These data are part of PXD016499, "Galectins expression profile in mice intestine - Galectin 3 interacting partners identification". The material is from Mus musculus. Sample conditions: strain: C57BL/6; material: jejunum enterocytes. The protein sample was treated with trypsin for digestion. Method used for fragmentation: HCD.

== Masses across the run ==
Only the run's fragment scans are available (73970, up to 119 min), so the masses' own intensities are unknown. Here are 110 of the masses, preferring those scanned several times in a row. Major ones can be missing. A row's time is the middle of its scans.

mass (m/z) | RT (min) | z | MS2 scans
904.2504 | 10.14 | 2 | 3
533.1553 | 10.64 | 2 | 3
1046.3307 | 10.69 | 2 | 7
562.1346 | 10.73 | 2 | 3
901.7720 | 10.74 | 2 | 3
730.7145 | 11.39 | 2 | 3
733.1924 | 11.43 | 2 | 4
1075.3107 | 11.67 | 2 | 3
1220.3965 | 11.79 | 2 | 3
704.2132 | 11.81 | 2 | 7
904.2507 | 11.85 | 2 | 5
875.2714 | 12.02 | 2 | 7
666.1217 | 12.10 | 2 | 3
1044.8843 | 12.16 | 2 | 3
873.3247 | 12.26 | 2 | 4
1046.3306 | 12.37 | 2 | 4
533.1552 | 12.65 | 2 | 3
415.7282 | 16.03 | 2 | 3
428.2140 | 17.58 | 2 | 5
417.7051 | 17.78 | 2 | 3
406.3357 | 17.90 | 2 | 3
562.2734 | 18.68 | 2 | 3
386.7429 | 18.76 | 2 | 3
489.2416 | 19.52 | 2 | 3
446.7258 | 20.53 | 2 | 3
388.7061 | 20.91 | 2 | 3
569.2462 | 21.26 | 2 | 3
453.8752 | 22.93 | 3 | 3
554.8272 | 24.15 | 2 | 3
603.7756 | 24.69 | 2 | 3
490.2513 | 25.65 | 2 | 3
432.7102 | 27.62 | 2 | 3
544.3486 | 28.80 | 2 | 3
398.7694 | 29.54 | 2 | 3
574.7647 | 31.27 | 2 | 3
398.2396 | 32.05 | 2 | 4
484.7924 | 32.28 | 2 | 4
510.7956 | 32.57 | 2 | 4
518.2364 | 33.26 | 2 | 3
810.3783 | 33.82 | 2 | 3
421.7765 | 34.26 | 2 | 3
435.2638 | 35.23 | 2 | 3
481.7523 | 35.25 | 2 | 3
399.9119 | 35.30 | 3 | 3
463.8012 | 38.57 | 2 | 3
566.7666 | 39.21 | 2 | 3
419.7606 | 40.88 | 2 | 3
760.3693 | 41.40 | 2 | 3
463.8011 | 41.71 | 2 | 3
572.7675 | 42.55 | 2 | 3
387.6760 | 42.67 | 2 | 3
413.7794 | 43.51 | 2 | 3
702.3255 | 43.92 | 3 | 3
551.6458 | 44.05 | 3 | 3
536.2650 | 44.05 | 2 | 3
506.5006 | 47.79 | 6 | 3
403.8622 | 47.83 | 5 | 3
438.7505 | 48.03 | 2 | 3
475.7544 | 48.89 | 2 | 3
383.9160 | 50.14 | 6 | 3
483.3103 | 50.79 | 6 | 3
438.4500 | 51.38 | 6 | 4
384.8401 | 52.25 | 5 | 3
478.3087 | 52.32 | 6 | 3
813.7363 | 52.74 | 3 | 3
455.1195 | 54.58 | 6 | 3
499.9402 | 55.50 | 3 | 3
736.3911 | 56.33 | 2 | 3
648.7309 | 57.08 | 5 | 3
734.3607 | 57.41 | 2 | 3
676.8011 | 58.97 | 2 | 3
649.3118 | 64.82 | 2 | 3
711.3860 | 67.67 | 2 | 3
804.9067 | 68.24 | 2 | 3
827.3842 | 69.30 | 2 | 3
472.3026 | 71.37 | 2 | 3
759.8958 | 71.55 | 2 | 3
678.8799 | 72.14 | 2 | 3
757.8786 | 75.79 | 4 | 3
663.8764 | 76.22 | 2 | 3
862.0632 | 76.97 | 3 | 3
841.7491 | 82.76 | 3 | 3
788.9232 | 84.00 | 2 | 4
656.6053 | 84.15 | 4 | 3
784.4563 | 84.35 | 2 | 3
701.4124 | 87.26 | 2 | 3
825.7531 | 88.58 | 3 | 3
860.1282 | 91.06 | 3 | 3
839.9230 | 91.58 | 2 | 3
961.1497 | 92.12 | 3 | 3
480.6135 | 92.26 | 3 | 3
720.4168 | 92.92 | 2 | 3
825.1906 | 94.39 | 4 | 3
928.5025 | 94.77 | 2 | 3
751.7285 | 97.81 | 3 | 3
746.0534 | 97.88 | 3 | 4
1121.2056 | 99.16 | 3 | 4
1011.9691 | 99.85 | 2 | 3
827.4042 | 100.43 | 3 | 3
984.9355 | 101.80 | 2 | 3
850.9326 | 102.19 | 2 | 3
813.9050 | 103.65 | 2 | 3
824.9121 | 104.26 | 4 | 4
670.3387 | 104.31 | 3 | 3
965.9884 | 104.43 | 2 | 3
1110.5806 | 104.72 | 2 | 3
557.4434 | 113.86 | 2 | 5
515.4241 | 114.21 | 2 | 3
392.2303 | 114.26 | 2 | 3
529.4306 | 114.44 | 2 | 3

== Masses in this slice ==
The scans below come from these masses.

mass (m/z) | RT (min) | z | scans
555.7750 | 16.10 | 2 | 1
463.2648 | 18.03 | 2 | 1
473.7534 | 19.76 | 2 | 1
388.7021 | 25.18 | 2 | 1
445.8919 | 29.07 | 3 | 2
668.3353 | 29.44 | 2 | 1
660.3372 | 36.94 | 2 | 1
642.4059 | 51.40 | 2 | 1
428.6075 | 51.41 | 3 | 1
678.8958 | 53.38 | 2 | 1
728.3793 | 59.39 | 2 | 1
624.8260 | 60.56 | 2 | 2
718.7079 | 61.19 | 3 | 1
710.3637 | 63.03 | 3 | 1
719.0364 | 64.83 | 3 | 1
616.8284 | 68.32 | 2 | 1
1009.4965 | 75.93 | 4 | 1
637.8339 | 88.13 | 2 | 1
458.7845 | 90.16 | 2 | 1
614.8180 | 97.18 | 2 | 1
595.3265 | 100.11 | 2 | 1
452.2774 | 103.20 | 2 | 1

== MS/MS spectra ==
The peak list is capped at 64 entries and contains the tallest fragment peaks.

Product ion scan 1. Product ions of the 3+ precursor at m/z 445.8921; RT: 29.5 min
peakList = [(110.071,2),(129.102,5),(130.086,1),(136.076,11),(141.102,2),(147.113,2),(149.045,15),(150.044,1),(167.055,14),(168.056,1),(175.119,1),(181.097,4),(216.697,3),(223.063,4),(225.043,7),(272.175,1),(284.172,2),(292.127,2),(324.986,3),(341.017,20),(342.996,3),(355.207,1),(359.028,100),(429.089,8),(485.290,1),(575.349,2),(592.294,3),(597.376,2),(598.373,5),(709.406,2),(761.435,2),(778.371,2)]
Suggested sequence: M(+15.99)PTPPSYKVGDK, tentative
Peak labels: 129.102 [y1-H2O] | 130.086 [y1-NH3] | 136.076 [imm. Y] | 147.113 [y1] | 181.097 [b2-CH4SO]

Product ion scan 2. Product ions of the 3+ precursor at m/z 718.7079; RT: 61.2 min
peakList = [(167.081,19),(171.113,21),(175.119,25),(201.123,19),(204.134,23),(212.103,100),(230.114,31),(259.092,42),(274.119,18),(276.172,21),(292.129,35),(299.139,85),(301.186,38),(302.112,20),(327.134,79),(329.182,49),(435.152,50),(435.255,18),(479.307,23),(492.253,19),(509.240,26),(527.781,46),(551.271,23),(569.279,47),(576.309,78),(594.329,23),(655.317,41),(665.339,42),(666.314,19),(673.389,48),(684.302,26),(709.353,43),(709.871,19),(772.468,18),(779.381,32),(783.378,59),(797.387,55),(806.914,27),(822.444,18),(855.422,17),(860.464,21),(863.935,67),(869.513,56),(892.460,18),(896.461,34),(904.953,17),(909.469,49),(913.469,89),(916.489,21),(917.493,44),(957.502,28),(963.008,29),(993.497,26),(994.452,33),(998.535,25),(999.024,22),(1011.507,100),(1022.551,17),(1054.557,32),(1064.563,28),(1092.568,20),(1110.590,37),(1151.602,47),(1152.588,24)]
Suggested sequence: GTAVVNGEFKELSLDDFKGK, firm
Peak labels: 204.134 [y2] | 212.103 [b3-H2O] | 230.114 [b3] | 301.186 [a4] | 329.182 [b4] | 479.307 [y4] | 576.309 [y10²⁺] | 594.329 [y5] | 709.353 [y6] | 806.914 [y14²⁺] | 822.444 [y7] | 855.422 [y15-NH3²⁺] | 863.935 [y15²⁺] | 904.953 [y16-NH3²⁺] | 909.469 [y8] | 913.469 [y16²⁺] | 963.008 [y17²⁺] | 998.535 [y18²⁺] | 1022.551 [y9] | 1151.602 [y10]

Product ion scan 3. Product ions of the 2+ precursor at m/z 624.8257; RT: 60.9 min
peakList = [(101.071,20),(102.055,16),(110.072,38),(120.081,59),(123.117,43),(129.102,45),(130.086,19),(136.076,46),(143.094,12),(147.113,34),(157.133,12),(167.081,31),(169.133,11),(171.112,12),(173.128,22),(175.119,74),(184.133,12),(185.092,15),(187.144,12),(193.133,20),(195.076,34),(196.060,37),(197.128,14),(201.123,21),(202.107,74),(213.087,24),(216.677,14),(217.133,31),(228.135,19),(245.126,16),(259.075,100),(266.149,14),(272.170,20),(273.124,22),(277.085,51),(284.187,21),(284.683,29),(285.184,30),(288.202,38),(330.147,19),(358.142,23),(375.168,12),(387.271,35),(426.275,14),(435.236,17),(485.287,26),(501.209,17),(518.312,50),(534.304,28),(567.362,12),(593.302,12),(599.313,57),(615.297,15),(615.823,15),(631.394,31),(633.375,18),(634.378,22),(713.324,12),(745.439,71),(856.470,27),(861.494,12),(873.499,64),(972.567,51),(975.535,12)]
Suggested sequence: EM(+15.99)VQNLMVLR, firm
Peak labels: 101.071 [imm. Q] | 102.055 [a1] | 175.119 [y1] | 213.087 [b2-CH4SO] | 259.075 [b2-H2O] | 277.085 [b2] | 288.202 [y2] | 358.142 [b3-H2O] | 375.168 [M(+15.99)VQ internal] | 387.271 [y3] | 518.312 [y4] | 615.823 [parent-H2O²⁺] | 631.394 [y5] | 713.324 [b6-H2O] | 745.439 [y6] | 856.470 [y7-NH3] | 873.499 [y7] | 972.567 [y8]

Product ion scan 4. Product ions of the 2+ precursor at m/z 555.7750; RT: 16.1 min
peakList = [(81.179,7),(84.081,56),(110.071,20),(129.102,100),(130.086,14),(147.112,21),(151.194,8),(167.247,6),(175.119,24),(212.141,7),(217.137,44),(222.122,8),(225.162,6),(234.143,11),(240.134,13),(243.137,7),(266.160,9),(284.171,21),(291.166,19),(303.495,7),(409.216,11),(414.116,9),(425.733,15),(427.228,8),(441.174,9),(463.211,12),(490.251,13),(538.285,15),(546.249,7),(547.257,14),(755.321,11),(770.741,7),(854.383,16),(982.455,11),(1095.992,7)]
Suggested sequence: KQVEYGDSGK, firm
Peak labels: 84.081 [imm. K-NH3] | 129.102 [y1-H2O] | 130.086 [y1-NH3] | 147.112 [y1] | 240.134 [b2-NH3] | 291.166 [y3] | 463.211 [y5] | 547.257 [parent-NH3²⁺] | 755.321 [y7] | 854.383 [y8] | 982.455 [y9]

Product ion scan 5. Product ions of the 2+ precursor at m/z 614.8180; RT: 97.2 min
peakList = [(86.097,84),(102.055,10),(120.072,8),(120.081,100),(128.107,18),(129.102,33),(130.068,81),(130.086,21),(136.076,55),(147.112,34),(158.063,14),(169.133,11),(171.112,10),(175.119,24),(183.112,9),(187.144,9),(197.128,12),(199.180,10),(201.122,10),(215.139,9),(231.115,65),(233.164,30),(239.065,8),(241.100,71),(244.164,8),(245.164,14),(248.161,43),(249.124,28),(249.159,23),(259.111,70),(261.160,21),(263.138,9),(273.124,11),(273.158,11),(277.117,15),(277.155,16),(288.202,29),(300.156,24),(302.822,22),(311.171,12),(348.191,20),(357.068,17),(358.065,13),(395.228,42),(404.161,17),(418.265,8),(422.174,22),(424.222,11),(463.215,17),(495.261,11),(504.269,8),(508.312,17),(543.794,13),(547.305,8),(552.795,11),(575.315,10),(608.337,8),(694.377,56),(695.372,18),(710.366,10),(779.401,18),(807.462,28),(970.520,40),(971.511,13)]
Suggested sequence: (+26.02)-MTYIGEIFTK, good
Peak labels: 86.097 [imm. L/I] | 102.055 [imm. E] | 120.081 [imm. F] | 129.102 [y1-H2O] | 130.068 [a1] | 130.086 [y1-NH3] | 136.076 [imm. Y] | 147.112 [y1] | 158.063 [b1] | 171.112 [IG internal] | 231.115 [a2] | 233.164 [IF-CO internal] | 241.100 [b2-H2O] | 248.161 [y2] | 249.124 [FT internal] | 249.159 [YI-CO internal] | 259.111 [b2] | 261.160 [IF internal] | 277.155 [YI internal] | 300.156 [IGE internal] | 395.228 [y3] | 404.161 [b3-H2O] | 422.174 [b3] | 463.215 [YIGE internal] | 508.312 [y4] | 694.377 [y6] | 807.462 [y7] | 970.520 [y8]

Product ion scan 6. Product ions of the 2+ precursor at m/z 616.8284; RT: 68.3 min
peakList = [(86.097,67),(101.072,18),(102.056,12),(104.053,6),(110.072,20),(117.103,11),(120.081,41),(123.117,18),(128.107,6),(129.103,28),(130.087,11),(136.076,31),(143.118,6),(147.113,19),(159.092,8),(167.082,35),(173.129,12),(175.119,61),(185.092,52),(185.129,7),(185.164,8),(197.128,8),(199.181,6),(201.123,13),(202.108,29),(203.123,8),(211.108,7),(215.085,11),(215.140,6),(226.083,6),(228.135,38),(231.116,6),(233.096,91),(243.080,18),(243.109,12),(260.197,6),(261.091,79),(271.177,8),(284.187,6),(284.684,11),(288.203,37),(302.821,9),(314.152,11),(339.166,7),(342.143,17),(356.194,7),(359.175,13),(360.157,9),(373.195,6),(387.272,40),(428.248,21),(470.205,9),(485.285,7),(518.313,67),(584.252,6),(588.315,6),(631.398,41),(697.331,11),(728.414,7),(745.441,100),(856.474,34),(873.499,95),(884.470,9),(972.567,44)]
Against scan 3, the neutral mass is about 15.99 Da lighter. Shared peaks include scan 3's y1, y2, y3, y4, y5, y6, y7 and y8. Shifted by that mass: that scan's b2 to 261.091.
Suggested sequence: EMVQNLMVLR, firm
Peak labels: 86.097 [imm. L/I] | 101.072 [imm. Q] | 102.056 [a1] | 104.053 [imm. M] | 175.119 [y1] | 203.123 [MV-CO internal] | 228.135 [VQ internal] | 231.116 [MV internal] | 233.096 [a2] | 243.080 [b2-H2O] | 243.109 [QN internal] | 261.091 [b2] | 271.177 [y2-NH3] | 288.203 [y2] | 356.194 [QNL internal] | 359.175 [MVQ internal] | 360.157 [b3] | 387.272 [y3] | 470.205 [b4-H2O] | 518.313 [y4] | 584.252 [b5-H2O] | 631.398 [y5] | 697.331 [b6-H2O] | 728.414 [y6-NH3] | 745.441 [y6] | 856.474 [y7-NH3] | 873.499 [y7] | 972.567 [y8]

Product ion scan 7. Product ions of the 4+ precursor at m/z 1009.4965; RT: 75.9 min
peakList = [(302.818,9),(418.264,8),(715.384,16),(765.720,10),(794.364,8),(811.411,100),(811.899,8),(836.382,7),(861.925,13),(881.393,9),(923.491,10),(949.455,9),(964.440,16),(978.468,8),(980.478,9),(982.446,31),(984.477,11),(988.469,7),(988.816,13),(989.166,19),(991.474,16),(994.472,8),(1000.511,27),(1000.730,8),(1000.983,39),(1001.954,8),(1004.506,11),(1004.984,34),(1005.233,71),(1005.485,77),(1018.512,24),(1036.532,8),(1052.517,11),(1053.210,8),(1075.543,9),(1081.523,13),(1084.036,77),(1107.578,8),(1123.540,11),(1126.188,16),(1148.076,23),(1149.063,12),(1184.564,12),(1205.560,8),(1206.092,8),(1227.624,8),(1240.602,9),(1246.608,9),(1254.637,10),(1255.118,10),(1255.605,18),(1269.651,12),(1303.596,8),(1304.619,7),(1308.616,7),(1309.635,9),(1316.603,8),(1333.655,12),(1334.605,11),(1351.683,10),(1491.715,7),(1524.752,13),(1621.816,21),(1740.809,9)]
Suggested sequence: unassigned

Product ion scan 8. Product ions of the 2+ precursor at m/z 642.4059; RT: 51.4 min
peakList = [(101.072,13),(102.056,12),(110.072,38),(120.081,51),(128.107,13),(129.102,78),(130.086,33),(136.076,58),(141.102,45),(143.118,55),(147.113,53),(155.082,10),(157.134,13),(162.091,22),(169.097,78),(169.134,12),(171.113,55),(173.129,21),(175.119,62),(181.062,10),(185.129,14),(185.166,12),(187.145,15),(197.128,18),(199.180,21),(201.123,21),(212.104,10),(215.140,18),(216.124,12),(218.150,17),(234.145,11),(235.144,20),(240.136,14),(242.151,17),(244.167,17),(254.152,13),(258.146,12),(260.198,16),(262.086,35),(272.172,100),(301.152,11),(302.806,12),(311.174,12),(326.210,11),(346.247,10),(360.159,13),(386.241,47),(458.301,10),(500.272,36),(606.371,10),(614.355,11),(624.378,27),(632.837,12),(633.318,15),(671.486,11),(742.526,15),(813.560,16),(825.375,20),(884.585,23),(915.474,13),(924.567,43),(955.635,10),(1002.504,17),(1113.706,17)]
Suggested sequence: AVASAAAALVLKAK, firm
Peak labels: 129.102 [y1-H2O] | 130.086 [y1-NH3] | 143.118 [a2] | 147.113 [y1] | 171.113 [b2] | 201.123 [y2-NH3] | 218.150 [y2] | 240.136 [VAS-H2O internal] | 242.151 [b3] | 258.146 [VAS internal] | 301.152 [ASAA internal] | 311.174 [b4-H2O] | 346.247 [y3] | 671.486 [y6] | 742.526 [y7] | 813.560 [y8] | 955.635 [y10] | 1113.706 [y12]

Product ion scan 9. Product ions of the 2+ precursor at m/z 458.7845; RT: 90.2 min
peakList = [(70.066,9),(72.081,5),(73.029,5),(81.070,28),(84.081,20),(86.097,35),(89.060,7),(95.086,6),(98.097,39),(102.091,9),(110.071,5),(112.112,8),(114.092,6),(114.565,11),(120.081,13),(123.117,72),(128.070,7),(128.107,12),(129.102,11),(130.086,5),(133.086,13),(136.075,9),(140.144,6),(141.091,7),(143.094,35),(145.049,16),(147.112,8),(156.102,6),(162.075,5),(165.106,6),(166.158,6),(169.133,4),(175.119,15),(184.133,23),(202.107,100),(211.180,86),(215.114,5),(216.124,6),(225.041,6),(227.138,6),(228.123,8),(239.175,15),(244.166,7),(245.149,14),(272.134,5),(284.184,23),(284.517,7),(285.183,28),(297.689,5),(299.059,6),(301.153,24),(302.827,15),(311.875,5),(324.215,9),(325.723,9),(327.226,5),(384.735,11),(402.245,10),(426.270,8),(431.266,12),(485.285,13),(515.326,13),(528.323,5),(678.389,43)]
Suggested sequence: (+26.02)-LVYILNR, speculative
Peak labels: 72.081 [imm. V] | 86.097 [imm. L/I] | 112.112 [a1] | 136.075 [imm. Y] | 175.119 [y1] | 211.180 [a2] | 239.175 [b2] | 272.134 [y2-NH3] | 402.245 [b3] | 515.326 [b4] | 678.389 [y5]

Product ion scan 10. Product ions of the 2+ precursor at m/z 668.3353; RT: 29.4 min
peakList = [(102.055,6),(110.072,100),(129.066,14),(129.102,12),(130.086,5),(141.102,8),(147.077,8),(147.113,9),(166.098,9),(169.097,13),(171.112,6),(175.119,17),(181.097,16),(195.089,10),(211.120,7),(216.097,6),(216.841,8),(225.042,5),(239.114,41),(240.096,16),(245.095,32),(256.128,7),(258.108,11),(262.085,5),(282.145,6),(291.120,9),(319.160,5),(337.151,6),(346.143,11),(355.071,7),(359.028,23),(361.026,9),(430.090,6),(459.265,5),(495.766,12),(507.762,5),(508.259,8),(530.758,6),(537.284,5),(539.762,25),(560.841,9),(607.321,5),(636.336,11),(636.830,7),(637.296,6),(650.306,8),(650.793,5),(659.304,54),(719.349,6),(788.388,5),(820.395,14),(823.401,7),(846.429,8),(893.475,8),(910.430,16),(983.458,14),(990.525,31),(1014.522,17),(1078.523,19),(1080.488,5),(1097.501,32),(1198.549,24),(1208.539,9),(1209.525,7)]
Suggested sequence: M(+15.99)PTPPSYKVGDK, good
Peak labels: 129.102 [y1-H2O] | 130.086 [y1-NH3] | 147.113 [y1] | 181.097 [b2-CH4SO] | 245.095 [b2] | 282.145 [b3-CH4SO] | 319.160 [y3] | 346.143 [b3] | 495.766 [y9²⁺] | 537.284 [y10-H2O²⁺] | 636.336 [parent-CH4SO²⁺] | 893.475 [y8] | 990.525 [y9]

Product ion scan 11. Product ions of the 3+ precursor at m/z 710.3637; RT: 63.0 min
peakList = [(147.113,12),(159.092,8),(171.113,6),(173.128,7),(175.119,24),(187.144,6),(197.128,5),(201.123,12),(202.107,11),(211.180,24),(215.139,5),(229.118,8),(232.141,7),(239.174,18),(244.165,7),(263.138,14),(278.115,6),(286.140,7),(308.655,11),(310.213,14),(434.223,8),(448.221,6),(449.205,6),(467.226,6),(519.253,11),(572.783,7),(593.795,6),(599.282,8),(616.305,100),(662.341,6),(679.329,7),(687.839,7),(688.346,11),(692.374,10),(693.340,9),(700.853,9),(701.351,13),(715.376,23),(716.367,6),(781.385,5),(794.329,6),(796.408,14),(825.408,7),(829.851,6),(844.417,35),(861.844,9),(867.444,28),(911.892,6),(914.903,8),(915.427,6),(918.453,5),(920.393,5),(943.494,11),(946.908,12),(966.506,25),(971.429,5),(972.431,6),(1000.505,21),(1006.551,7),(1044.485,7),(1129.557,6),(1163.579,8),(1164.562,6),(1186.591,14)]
Suggested sequence: LLHM(+15.99)ADVAVYGVEVPGTEGR, firm
Peak labels: 171.113 [VA internal] | 175.119 [y1] | 197.128 [VP internal] | 201.123 [VE-CO internal] | 229.118 [VE internal] | 232.141 [y2] | 263.138 [VY internal] | 286.140 [ADV internal] | 308.655 [y6²⁺] | 434.223 [b8²⁺] | 449.205 [YGVE internal] | 519.253 [y5] | 593.795 [b11²⁺] | 599.282 [y6-NH3] | 616.305 [y6] | 679.329 [b6-H2O] | 715.376 [y7] | 796.408 [b7] | 844.417 [y8] | 867.444 [b8] | 943.494 [y9] | 966.506 [b9] | 1000.505 [y10] | 1129.557 [b10] | 1163.579 [y11] | 1186.591 [b11]

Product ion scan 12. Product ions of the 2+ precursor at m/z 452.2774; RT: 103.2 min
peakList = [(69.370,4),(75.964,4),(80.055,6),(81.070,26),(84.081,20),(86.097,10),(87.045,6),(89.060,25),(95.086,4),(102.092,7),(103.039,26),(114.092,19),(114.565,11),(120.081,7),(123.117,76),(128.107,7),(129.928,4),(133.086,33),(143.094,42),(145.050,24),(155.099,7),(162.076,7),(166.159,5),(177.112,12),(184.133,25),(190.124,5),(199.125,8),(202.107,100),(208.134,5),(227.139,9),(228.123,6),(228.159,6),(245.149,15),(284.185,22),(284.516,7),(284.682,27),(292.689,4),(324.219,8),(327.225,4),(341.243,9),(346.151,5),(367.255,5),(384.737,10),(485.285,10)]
Suggested sequence: no confident match

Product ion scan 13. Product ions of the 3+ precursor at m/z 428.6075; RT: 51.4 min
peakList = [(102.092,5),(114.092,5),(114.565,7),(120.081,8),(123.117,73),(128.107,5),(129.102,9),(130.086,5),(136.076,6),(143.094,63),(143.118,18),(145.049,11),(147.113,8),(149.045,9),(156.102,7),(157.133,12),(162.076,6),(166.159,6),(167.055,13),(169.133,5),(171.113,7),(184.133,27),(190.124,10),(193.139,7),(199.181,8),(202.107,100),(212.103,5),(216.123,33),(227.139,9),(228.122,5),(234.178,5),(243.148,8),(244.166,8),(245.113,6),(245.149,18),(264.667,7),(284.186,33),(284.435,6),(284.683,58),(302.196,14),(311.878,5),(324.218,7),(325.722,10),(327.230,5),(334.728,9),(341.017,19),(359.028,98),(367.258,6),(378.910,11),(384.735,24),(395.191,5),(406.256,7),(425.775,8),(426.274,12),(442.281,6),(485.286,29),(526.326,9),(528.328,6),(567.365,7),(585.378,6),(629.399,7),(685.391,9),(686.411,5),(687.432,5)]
Suggested sequence: AVASAAAALVLKAK, tentative
Peak labels: 129.102 [y1-H2O] | 130.086 [y1-NH3] | 143.118 [a2] | 147.113 [y1] | 171.113 [b2]

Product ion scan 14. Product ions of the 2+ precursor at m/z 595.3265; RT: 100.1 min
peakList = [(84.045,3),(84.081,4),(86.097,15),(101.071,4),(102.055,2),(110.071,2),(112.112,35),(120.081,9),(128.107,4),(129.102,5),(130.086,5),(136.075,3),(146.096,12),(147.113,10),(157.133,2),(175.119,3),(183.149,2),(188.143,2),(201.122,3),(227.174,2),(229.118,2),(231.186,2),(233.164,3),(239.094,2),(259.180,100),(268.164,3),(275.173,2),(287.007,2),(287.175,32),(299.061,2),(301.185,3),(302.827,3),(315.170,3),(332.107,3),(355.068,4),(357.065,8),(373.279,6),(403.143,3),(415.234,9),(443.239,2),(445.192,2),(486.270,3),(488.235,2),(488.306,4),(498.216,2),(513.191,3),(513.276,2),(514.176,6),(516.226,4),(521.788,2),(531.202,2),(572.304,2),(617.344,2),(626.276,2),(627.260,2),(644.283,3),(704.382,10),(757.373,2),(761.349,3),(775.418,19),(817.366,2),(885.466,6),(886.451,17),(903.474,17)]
Suggested sequence: (+26.02)-FLQASEDLLK, fair
Peak labels: 84.045 [imm. E-H2O] | 84.081 [imm. K-NH3] | 86.097 [imm. L/I] | 101.071 [imm. Q] | 102.055 [imm. E] | 120.081 [imm. F] | 129.102 [y1-H2O] | 130.086 [y1-NH3] | 146.096 [a1] | 147.113 [y1] | 201.122 [DL-CO internal] | 227.174 [LL internal] | 229.118 [DL internal] | 259.180 [a2] | 287.175 [b2] | 332.107 [SED internal] | 373.279 [y3] | 403.143 [ASED internal] | 415.234 [b3] | 443.239 [y8-H2O²⁺] | 445.192 [SEDL internal] | 486.270 [b4] | 488.306 [y4] | 617.344 [y5] | 704.382 [y6] | 775.418 [y7] | 817.366 [b7] | 885.466 [y8-H2O] | 886.451 [y8-NH3] | 903.474 [y8]

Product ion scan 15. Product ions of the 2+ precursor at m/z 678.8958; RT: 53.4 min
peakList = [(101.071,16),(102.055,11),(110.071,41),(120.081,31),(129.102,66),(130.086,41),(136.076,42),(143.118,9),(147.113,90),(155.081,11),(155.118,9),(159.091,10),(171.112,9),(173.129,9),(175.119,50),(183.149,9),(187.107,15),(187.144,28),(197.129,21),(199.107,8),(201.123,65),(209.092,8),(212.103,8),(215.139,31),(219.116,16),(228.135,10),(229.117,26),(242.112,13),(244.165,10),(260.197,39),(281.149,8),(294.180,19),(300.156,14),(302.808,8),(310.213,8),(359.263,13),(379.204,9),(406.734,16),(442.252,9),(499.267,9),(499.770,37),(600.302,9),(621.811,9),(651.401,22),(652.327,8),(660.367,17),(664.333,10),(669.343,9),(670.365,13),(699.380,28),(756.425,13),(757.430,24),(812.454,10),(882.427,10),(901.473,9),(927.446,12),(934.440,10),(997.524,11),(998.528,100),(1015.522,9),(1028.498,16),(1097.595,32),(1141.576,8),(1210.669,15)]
Suggested sequence: REVNTVLADVIK, firm
Peak labels: 102.055 [imm. E] | 129.102 [y1-H2O] | 130.086 [y1-NH3] | 147.113 [y1] | 260.197 [y2] | 300.156 [LAD internal] | 359.263 [y3] | 406.734 [b7²⁺] | 442.252 [b8²⁺] | 499.267 [b4] | 499.770 [b9²⁺] | 600.302 [b5] | 699.380 [b6] | 812.454 [b7] | 998.528 [b9] | 1097.595 [b10] | 1210.669 [b11]

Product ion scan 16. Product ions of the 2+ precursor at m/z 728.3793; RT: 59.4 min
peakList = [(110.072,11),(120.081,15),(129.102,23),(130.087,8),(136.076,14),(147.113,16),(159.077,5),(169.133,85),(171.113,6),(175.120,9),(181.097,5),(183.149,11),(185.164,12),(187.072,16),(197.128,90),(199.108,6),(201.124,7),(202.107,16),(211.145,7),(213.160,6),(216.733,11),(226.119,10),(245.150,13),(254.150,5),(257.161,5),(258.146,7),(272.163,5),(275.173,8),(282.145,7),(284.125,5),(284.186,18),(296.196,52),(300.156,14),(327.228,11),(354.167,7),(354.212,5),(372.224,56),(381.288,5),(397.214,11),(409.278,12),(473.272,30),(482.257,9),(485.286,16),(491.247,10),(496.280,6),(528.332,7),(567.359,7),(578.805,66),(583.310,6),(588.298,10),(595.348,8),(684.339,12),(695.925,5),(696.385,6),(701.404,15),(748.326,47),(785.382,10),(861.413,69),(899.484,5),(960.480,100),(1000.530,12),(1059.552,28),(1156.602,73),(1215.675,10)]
Suggested sequence: ADIPVVIC(+57.02)DTPQK, firm
Peak labels: 129.102 [y1-H2O] | 130.087 [y1-NH3] | 147.113 [y1] | 159.077 [a2] | 169.133 [PV-CO internal] | 171.113 [TP-CO internal] | 181.097 [TP-H2O internal] | 183.149 [IP-CO internal] | 185.164 [VI-CO internal] | 187.072 [b2] | 197.128 [PV internal] | 199.108 [TP internal] | 211.145 [IP internal] | 213.160 [VI internal] | 226.119 [PQ internal] | 257.161 [y2-H2O] | 258.146 [y2-NH3] | 272.163 [a3] | 275.173 [y2] | 282.145 [b3-H2O] | 296.196 [PVV internal] | 300.156 [b3] | 354.212 [y3-H2O] | 372.224 [y3] | 409.278 [IPVV internal] | 473.272 [y4] | 496.280 [b5] | 578.805 [y10²⁺] | 588.298 [y5] | 595.348 [b6] | 684.339 [PVVIC(+57.02)D internal] | 748.326 [y6] | 861.413 [y7] | 960.480 [y8] | 1059.552 [y9] | 1156.602 [y10]

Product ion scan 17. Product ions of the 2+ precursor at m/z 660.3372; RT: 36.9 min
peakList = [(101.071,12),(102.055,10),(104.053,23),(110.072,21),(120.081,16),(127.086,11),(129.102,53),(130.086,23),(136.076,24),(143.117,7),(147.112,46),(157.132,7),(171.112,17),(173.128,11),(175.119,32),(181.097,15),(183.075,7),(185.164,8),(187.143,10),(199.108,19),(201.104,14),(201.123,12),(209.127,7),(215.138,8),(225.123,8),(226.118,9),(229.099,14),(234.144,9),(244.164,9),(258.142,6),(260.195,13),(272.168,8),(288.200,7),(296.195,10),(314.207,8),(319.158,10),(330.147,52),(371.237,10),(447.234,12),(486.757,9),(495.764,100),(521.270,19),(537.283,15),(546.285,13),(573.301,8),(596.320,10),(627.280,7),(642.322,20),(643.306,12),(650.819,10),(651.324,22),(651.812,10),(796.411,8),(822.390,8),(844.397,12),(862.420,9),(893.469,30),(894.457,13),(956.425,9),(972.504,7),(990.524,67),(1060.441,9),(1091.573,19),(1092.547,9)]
Compared with scan 10, this peptide measures about 16.00 Da lighter. Shared peaks include that scan's y1, y3, y8, y9 and y9²⁺. Moved by the same mass: that scan's b2 to 229.099, b3 to 330.147.
Suggested sequence: MPTPPSYKVGDK, firm
Peak labels: 104.053 [imm. M] | 129.102 [y1-H2O] | 130.086 [y1-NH3] | 136.076 [imm. Y] | 147.112 [y1] | 171.112 [PT-CO internal] | 181.097 [PT-H2O internal] | 199.108 [PT internal] | 201.104 [a2] | 229.099 [b2] | 319.158 [y3] | 330.147 [b3] | 447.234 [y8²⁺] | 486.757 [y9-H2O²⁺] | 495.764 [y9²⁺] | 537.283 [y10-H2O²⁺] | 546.285 [y10²⁺] | 573.301 [PPSYK internal] | 643.306 [PTPPSY internal] | 651.324 [parent-H2O²⁺] | 651.812 [parent-NH3²⁺] | 796.411 [y7] | 893.469 [y8] | 972.504 [y9-H2O] | 990.524 [y9] | 1091.573 [y10]

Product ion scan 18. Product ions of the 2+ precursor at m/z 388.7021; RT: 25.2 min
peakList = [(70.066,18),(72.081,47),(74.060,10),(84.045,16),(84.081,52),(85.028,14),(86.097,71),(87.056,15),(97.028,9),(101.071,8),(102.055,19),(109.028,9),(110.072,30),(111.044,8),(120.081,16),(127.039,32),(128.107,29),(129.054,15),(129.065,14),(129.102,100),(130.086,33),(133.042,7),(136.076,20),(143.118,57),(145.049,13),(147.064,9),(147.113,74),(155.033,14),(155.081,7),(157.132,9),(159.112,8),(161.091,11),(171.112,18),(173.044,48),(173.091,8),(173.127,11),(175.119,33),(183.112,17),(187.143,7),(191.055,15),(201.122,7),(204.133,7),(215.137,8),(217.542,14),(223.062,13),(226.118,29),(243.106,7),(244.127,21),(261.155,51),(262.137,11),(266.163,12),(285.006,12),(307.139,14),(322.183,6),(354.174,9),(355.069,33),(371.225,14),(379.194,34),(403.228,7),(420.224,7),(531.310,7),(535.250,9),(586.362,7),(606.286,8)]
Suggested sequence: AVADIC(+57.02)K, firm
Peak labels: 72.081 [imm. V] | 84.081 [imm. K-NH3] | 86.097 [imm. L/I] | 129.102 [y1-H2O] | 130.086 [y1-NH3] | 133.042 [imm. C(cam)] | 143.118 [a2] | 147.113 [y1] | 171.112 [b2] | 307.139 [y2] | 420.224 [y3] | 535.250 [y4] | 606.286 [y5]

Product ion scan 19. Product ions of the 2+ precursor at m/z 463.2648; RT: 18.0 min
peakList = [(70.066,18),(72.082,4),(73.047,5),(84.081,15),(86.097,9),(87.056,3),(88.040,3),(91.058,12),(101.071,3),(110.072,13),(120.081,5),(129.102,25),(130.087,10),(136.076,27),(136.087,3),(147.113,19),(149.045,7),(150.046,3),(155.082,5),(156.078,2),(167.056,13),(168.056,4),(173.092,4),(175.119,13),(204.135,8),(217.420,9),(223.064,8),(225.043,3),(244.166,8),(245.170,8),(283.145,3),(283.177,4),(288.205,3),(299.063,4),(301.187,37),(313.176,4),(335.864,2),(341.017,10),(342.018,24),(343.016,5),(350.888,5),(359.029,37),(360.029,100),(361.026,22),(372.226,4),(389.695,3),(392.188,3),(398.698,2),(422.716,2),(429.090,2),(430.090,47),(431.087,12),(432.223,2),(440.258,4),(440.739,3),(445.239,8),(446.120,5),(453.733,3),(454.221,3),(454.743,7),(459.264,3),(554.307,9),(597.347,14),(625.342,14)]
Suggested sequence: RSPVNAPGK, firm
Peak labels: 70.066 [imm. P] | 72.082 [imm. V] | 84.081 [imm. K-NH3] | 87.056 [imm. N] | 129.102 [y1-H2O] | 130.087 [y1-NH3] | 147.113 [y1] | 204.135 [y2] | 283.177 [y3-H2O] | 301.187 [y3] | 313.176 [b6²⁺] | 372.226 [y4] | 440.258 [b4] | 554.307 [b5] | 597.347 [a6] | 625.342 [b6]

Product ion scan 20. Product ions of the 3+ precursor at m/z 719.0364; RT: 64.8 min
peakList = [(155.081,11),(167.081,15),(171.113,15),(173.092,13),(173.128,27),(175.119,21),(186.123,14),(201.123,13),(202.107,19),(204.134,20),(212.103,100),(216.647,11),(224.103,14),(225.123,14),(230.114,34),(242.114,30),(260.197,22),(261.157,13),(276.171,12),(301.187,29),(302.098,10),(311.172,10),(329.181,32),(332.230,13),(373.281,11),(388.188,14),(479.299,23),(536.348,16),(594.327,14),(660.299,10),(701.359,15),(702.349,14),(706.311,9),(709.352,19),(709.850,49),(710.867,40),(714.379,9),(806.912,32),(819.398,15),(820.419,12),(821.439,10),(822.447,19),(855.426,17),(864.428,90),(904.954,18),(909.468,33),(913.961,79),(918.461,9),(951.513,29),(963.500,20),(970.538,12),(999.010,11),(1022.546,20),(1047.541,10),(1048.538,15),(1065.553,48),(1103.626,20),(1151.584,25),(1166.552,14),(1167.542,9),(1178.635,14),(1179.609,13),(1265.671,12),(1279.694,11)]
Relative to scan 2, this peptide measures about 0.99 Da heavier. The peaks in common include scan 2's y4, y5, y6, y7, y8, y9, y10 and y14²⁺. Shifted by that mass, divided by the ion's charge: that scan's y15²⁺ to 864.428, y16²⁺ to 913.961, y17²⁺ to 963.500, y18²⁺ to 999.010.
Suggested sequence: GTAVVN(+0.98)GEFKELSLDDFKGK, firm
Peak labels: 155.081 [TA-H2O internal] | 171.113 [AV internal] | 173.092 [TA internal] | 173.128 [LS-CO internal] | 186.123 [y2-H2O] | 201.123 [LS internal] | 204.134 [y2] | 212.103 [b3-H2O] | 230.114 [b3] | 276.171 [FK internal] | 301.187 [a4] | 302.098 [N(+0.98)GE internal] | 311.172 [b4-H2O] | 329.181 [b4] | 332.230 [y3] | 479.299 [y4] | 594.327 [y5] | 709.352 [y6] | 806.912 [y14²⁺] | 822.447 [y7] | 855.426 [y15-H2O²⁺] | 864.428 [y15²⁺] | 904.954 [y16-H2O²⁺] | 909.468 [y8] | 913.961 [y16²⁺] | 963.500 [y17²⁺] | 999.010 [y18²⁺] | 1022.546 [y9] | 1151.584 [y10] | 1279.694 [y11]

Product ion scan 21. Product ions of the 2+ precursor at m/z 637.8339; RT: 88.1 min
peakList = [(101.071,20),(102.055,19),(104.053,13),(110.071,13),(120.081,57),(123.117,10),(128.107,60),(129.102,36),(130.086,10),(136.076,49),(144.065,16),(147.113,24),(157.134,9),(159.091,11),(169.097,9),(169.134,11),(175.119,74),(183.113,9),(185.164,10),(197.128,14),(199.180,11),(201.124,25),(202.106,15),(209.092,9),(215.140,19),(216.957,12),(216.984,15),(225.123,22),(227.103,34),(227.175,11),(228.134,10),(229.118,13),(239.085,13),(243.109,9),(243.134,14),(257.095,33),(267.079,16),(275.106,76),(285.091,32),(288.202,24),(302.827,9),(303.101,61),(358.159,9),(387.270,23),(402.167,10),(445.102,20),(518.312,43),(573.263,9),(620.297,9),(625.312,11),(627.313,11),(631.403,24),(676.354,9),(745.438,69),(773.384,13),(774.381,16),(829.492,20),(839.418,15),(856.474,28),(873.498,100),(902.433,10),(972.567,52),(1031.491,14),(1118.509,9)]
Against scan 3, this peptide measures about 26.02 Da heavier. Shared peaks include that scan's y1, y2, y3, y4, y6, y7 and y8. Shifted by that mass: scan 3's b2 to 303.101.
Suggested sequence: (+26.02)-EM(+15.99)VQNLMVLR, good
Peak labels: 101.071 [imm. Q] | 102.055 [imm. E] | 104.053 [imm. M] | 175.119 [y1] | 228.134 [VQ internal] | 243.109 [QN internal] | 275.106 [a2] | 285.091 [b2-H2O] | 288.202 [y2] | 303.101 [b2] | 387.270 [y3] | 402.167 [b3] | 518.312 [y4] | 745.438 [y6] | 856.474 [y7-NH3] | 873.498 [y7] | 972.567 [y8]

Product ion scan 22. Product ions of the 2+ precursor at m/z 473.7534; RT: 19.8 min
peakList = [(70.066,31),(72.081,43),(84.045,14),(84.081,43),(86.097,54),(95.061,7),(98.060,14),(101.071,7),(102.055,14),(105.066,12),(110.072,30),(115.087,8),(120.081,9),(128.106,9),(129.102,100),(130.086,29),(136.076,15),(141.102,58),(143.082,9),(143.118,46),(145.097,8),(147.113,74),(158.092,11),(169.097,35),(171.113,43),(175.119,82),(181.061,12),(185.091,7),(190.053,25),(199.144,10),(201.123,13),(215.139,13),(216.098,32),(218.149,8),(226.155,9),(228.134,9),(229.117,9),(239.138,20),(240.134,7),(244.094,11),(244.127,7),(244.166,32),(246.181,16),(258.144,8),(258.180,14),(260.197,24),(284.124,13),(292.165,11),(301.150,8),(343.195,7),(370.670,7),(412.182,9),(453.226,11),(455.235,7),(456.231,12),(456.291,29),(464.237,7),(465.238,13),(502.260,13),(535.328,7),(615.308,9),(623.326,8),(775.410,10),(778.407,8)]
Suggested sequence: (+26.02)-AADQYKPK, good
Peak labels: 70.066 [imm. P] | 84.045 [imm. Q-NH3] | 84.081 [imm. K-NH3] | 98.060 [b1] | 101.071 [imm. Q] | 129.102 [y1-H2O] | 130.086 [y1-NH3] | 136.076 [imm. Y] | 141.102 [a2] | 147.113 [y1] | 169.097 [b2] | 226.155 [y2-H2O] | 244.166 [y2] | 284.124 [b3] | 412.182 [b4] | 465.238 [parent-NH3²⁺] | 535.328 [y4] | 778.407 [y6]

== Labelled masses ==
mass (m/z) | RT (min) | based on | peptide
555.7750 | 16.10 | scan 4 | KQVEYGDSGK
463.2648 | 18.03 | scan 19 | RSPVNAPGK
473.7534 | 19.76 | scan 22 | (+26.02)-AADQYKPK
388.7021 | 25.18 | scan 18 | AVADIC(+57.02)K
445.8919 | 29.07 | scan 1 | M(+15.99)PTPPSYKVGDK (uncertain)
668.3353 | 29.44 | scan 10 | M(+15.99)PTPPSYKVGDK
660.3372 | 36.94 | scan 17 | MPTPPSYKVGDK
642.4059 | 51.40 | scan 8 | AVASAAAALVLKAK
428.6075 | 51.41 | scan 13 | AVASAAAALVLKAK (uncertain)
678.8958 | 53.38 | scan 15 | REVNTVLADVIK
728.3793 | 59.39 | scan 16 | ADIPVVIC(+57.02)DTPQK
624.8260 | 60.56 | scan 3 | EM(+15.99)VQNLMVLR
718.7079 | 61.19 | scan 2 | GTAVVNGEFKELSLDDFKGK
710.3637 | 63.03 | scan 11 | LLHM(+15.99)ADVAVYGVEVPGTEGR
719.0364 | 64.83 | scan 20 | GTAVVN(+0.98)GEFKELSLDDFKGK
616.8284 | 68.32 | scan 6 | EMVQNLMVLR
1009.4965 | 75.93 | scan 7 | unassigned
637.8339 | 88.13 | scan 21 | (+26.02)-EM(+15.99)VQNLMVLR
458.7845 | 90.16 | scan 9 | (+26.02)-LVYILNR (only a guess)
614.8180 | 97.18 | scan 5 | (+26.02)-MTYIGEIFTK
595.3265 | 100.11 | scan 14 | (+26.02)-FLQASEDLLK (uncertain)
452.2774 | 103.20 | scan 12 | unassigned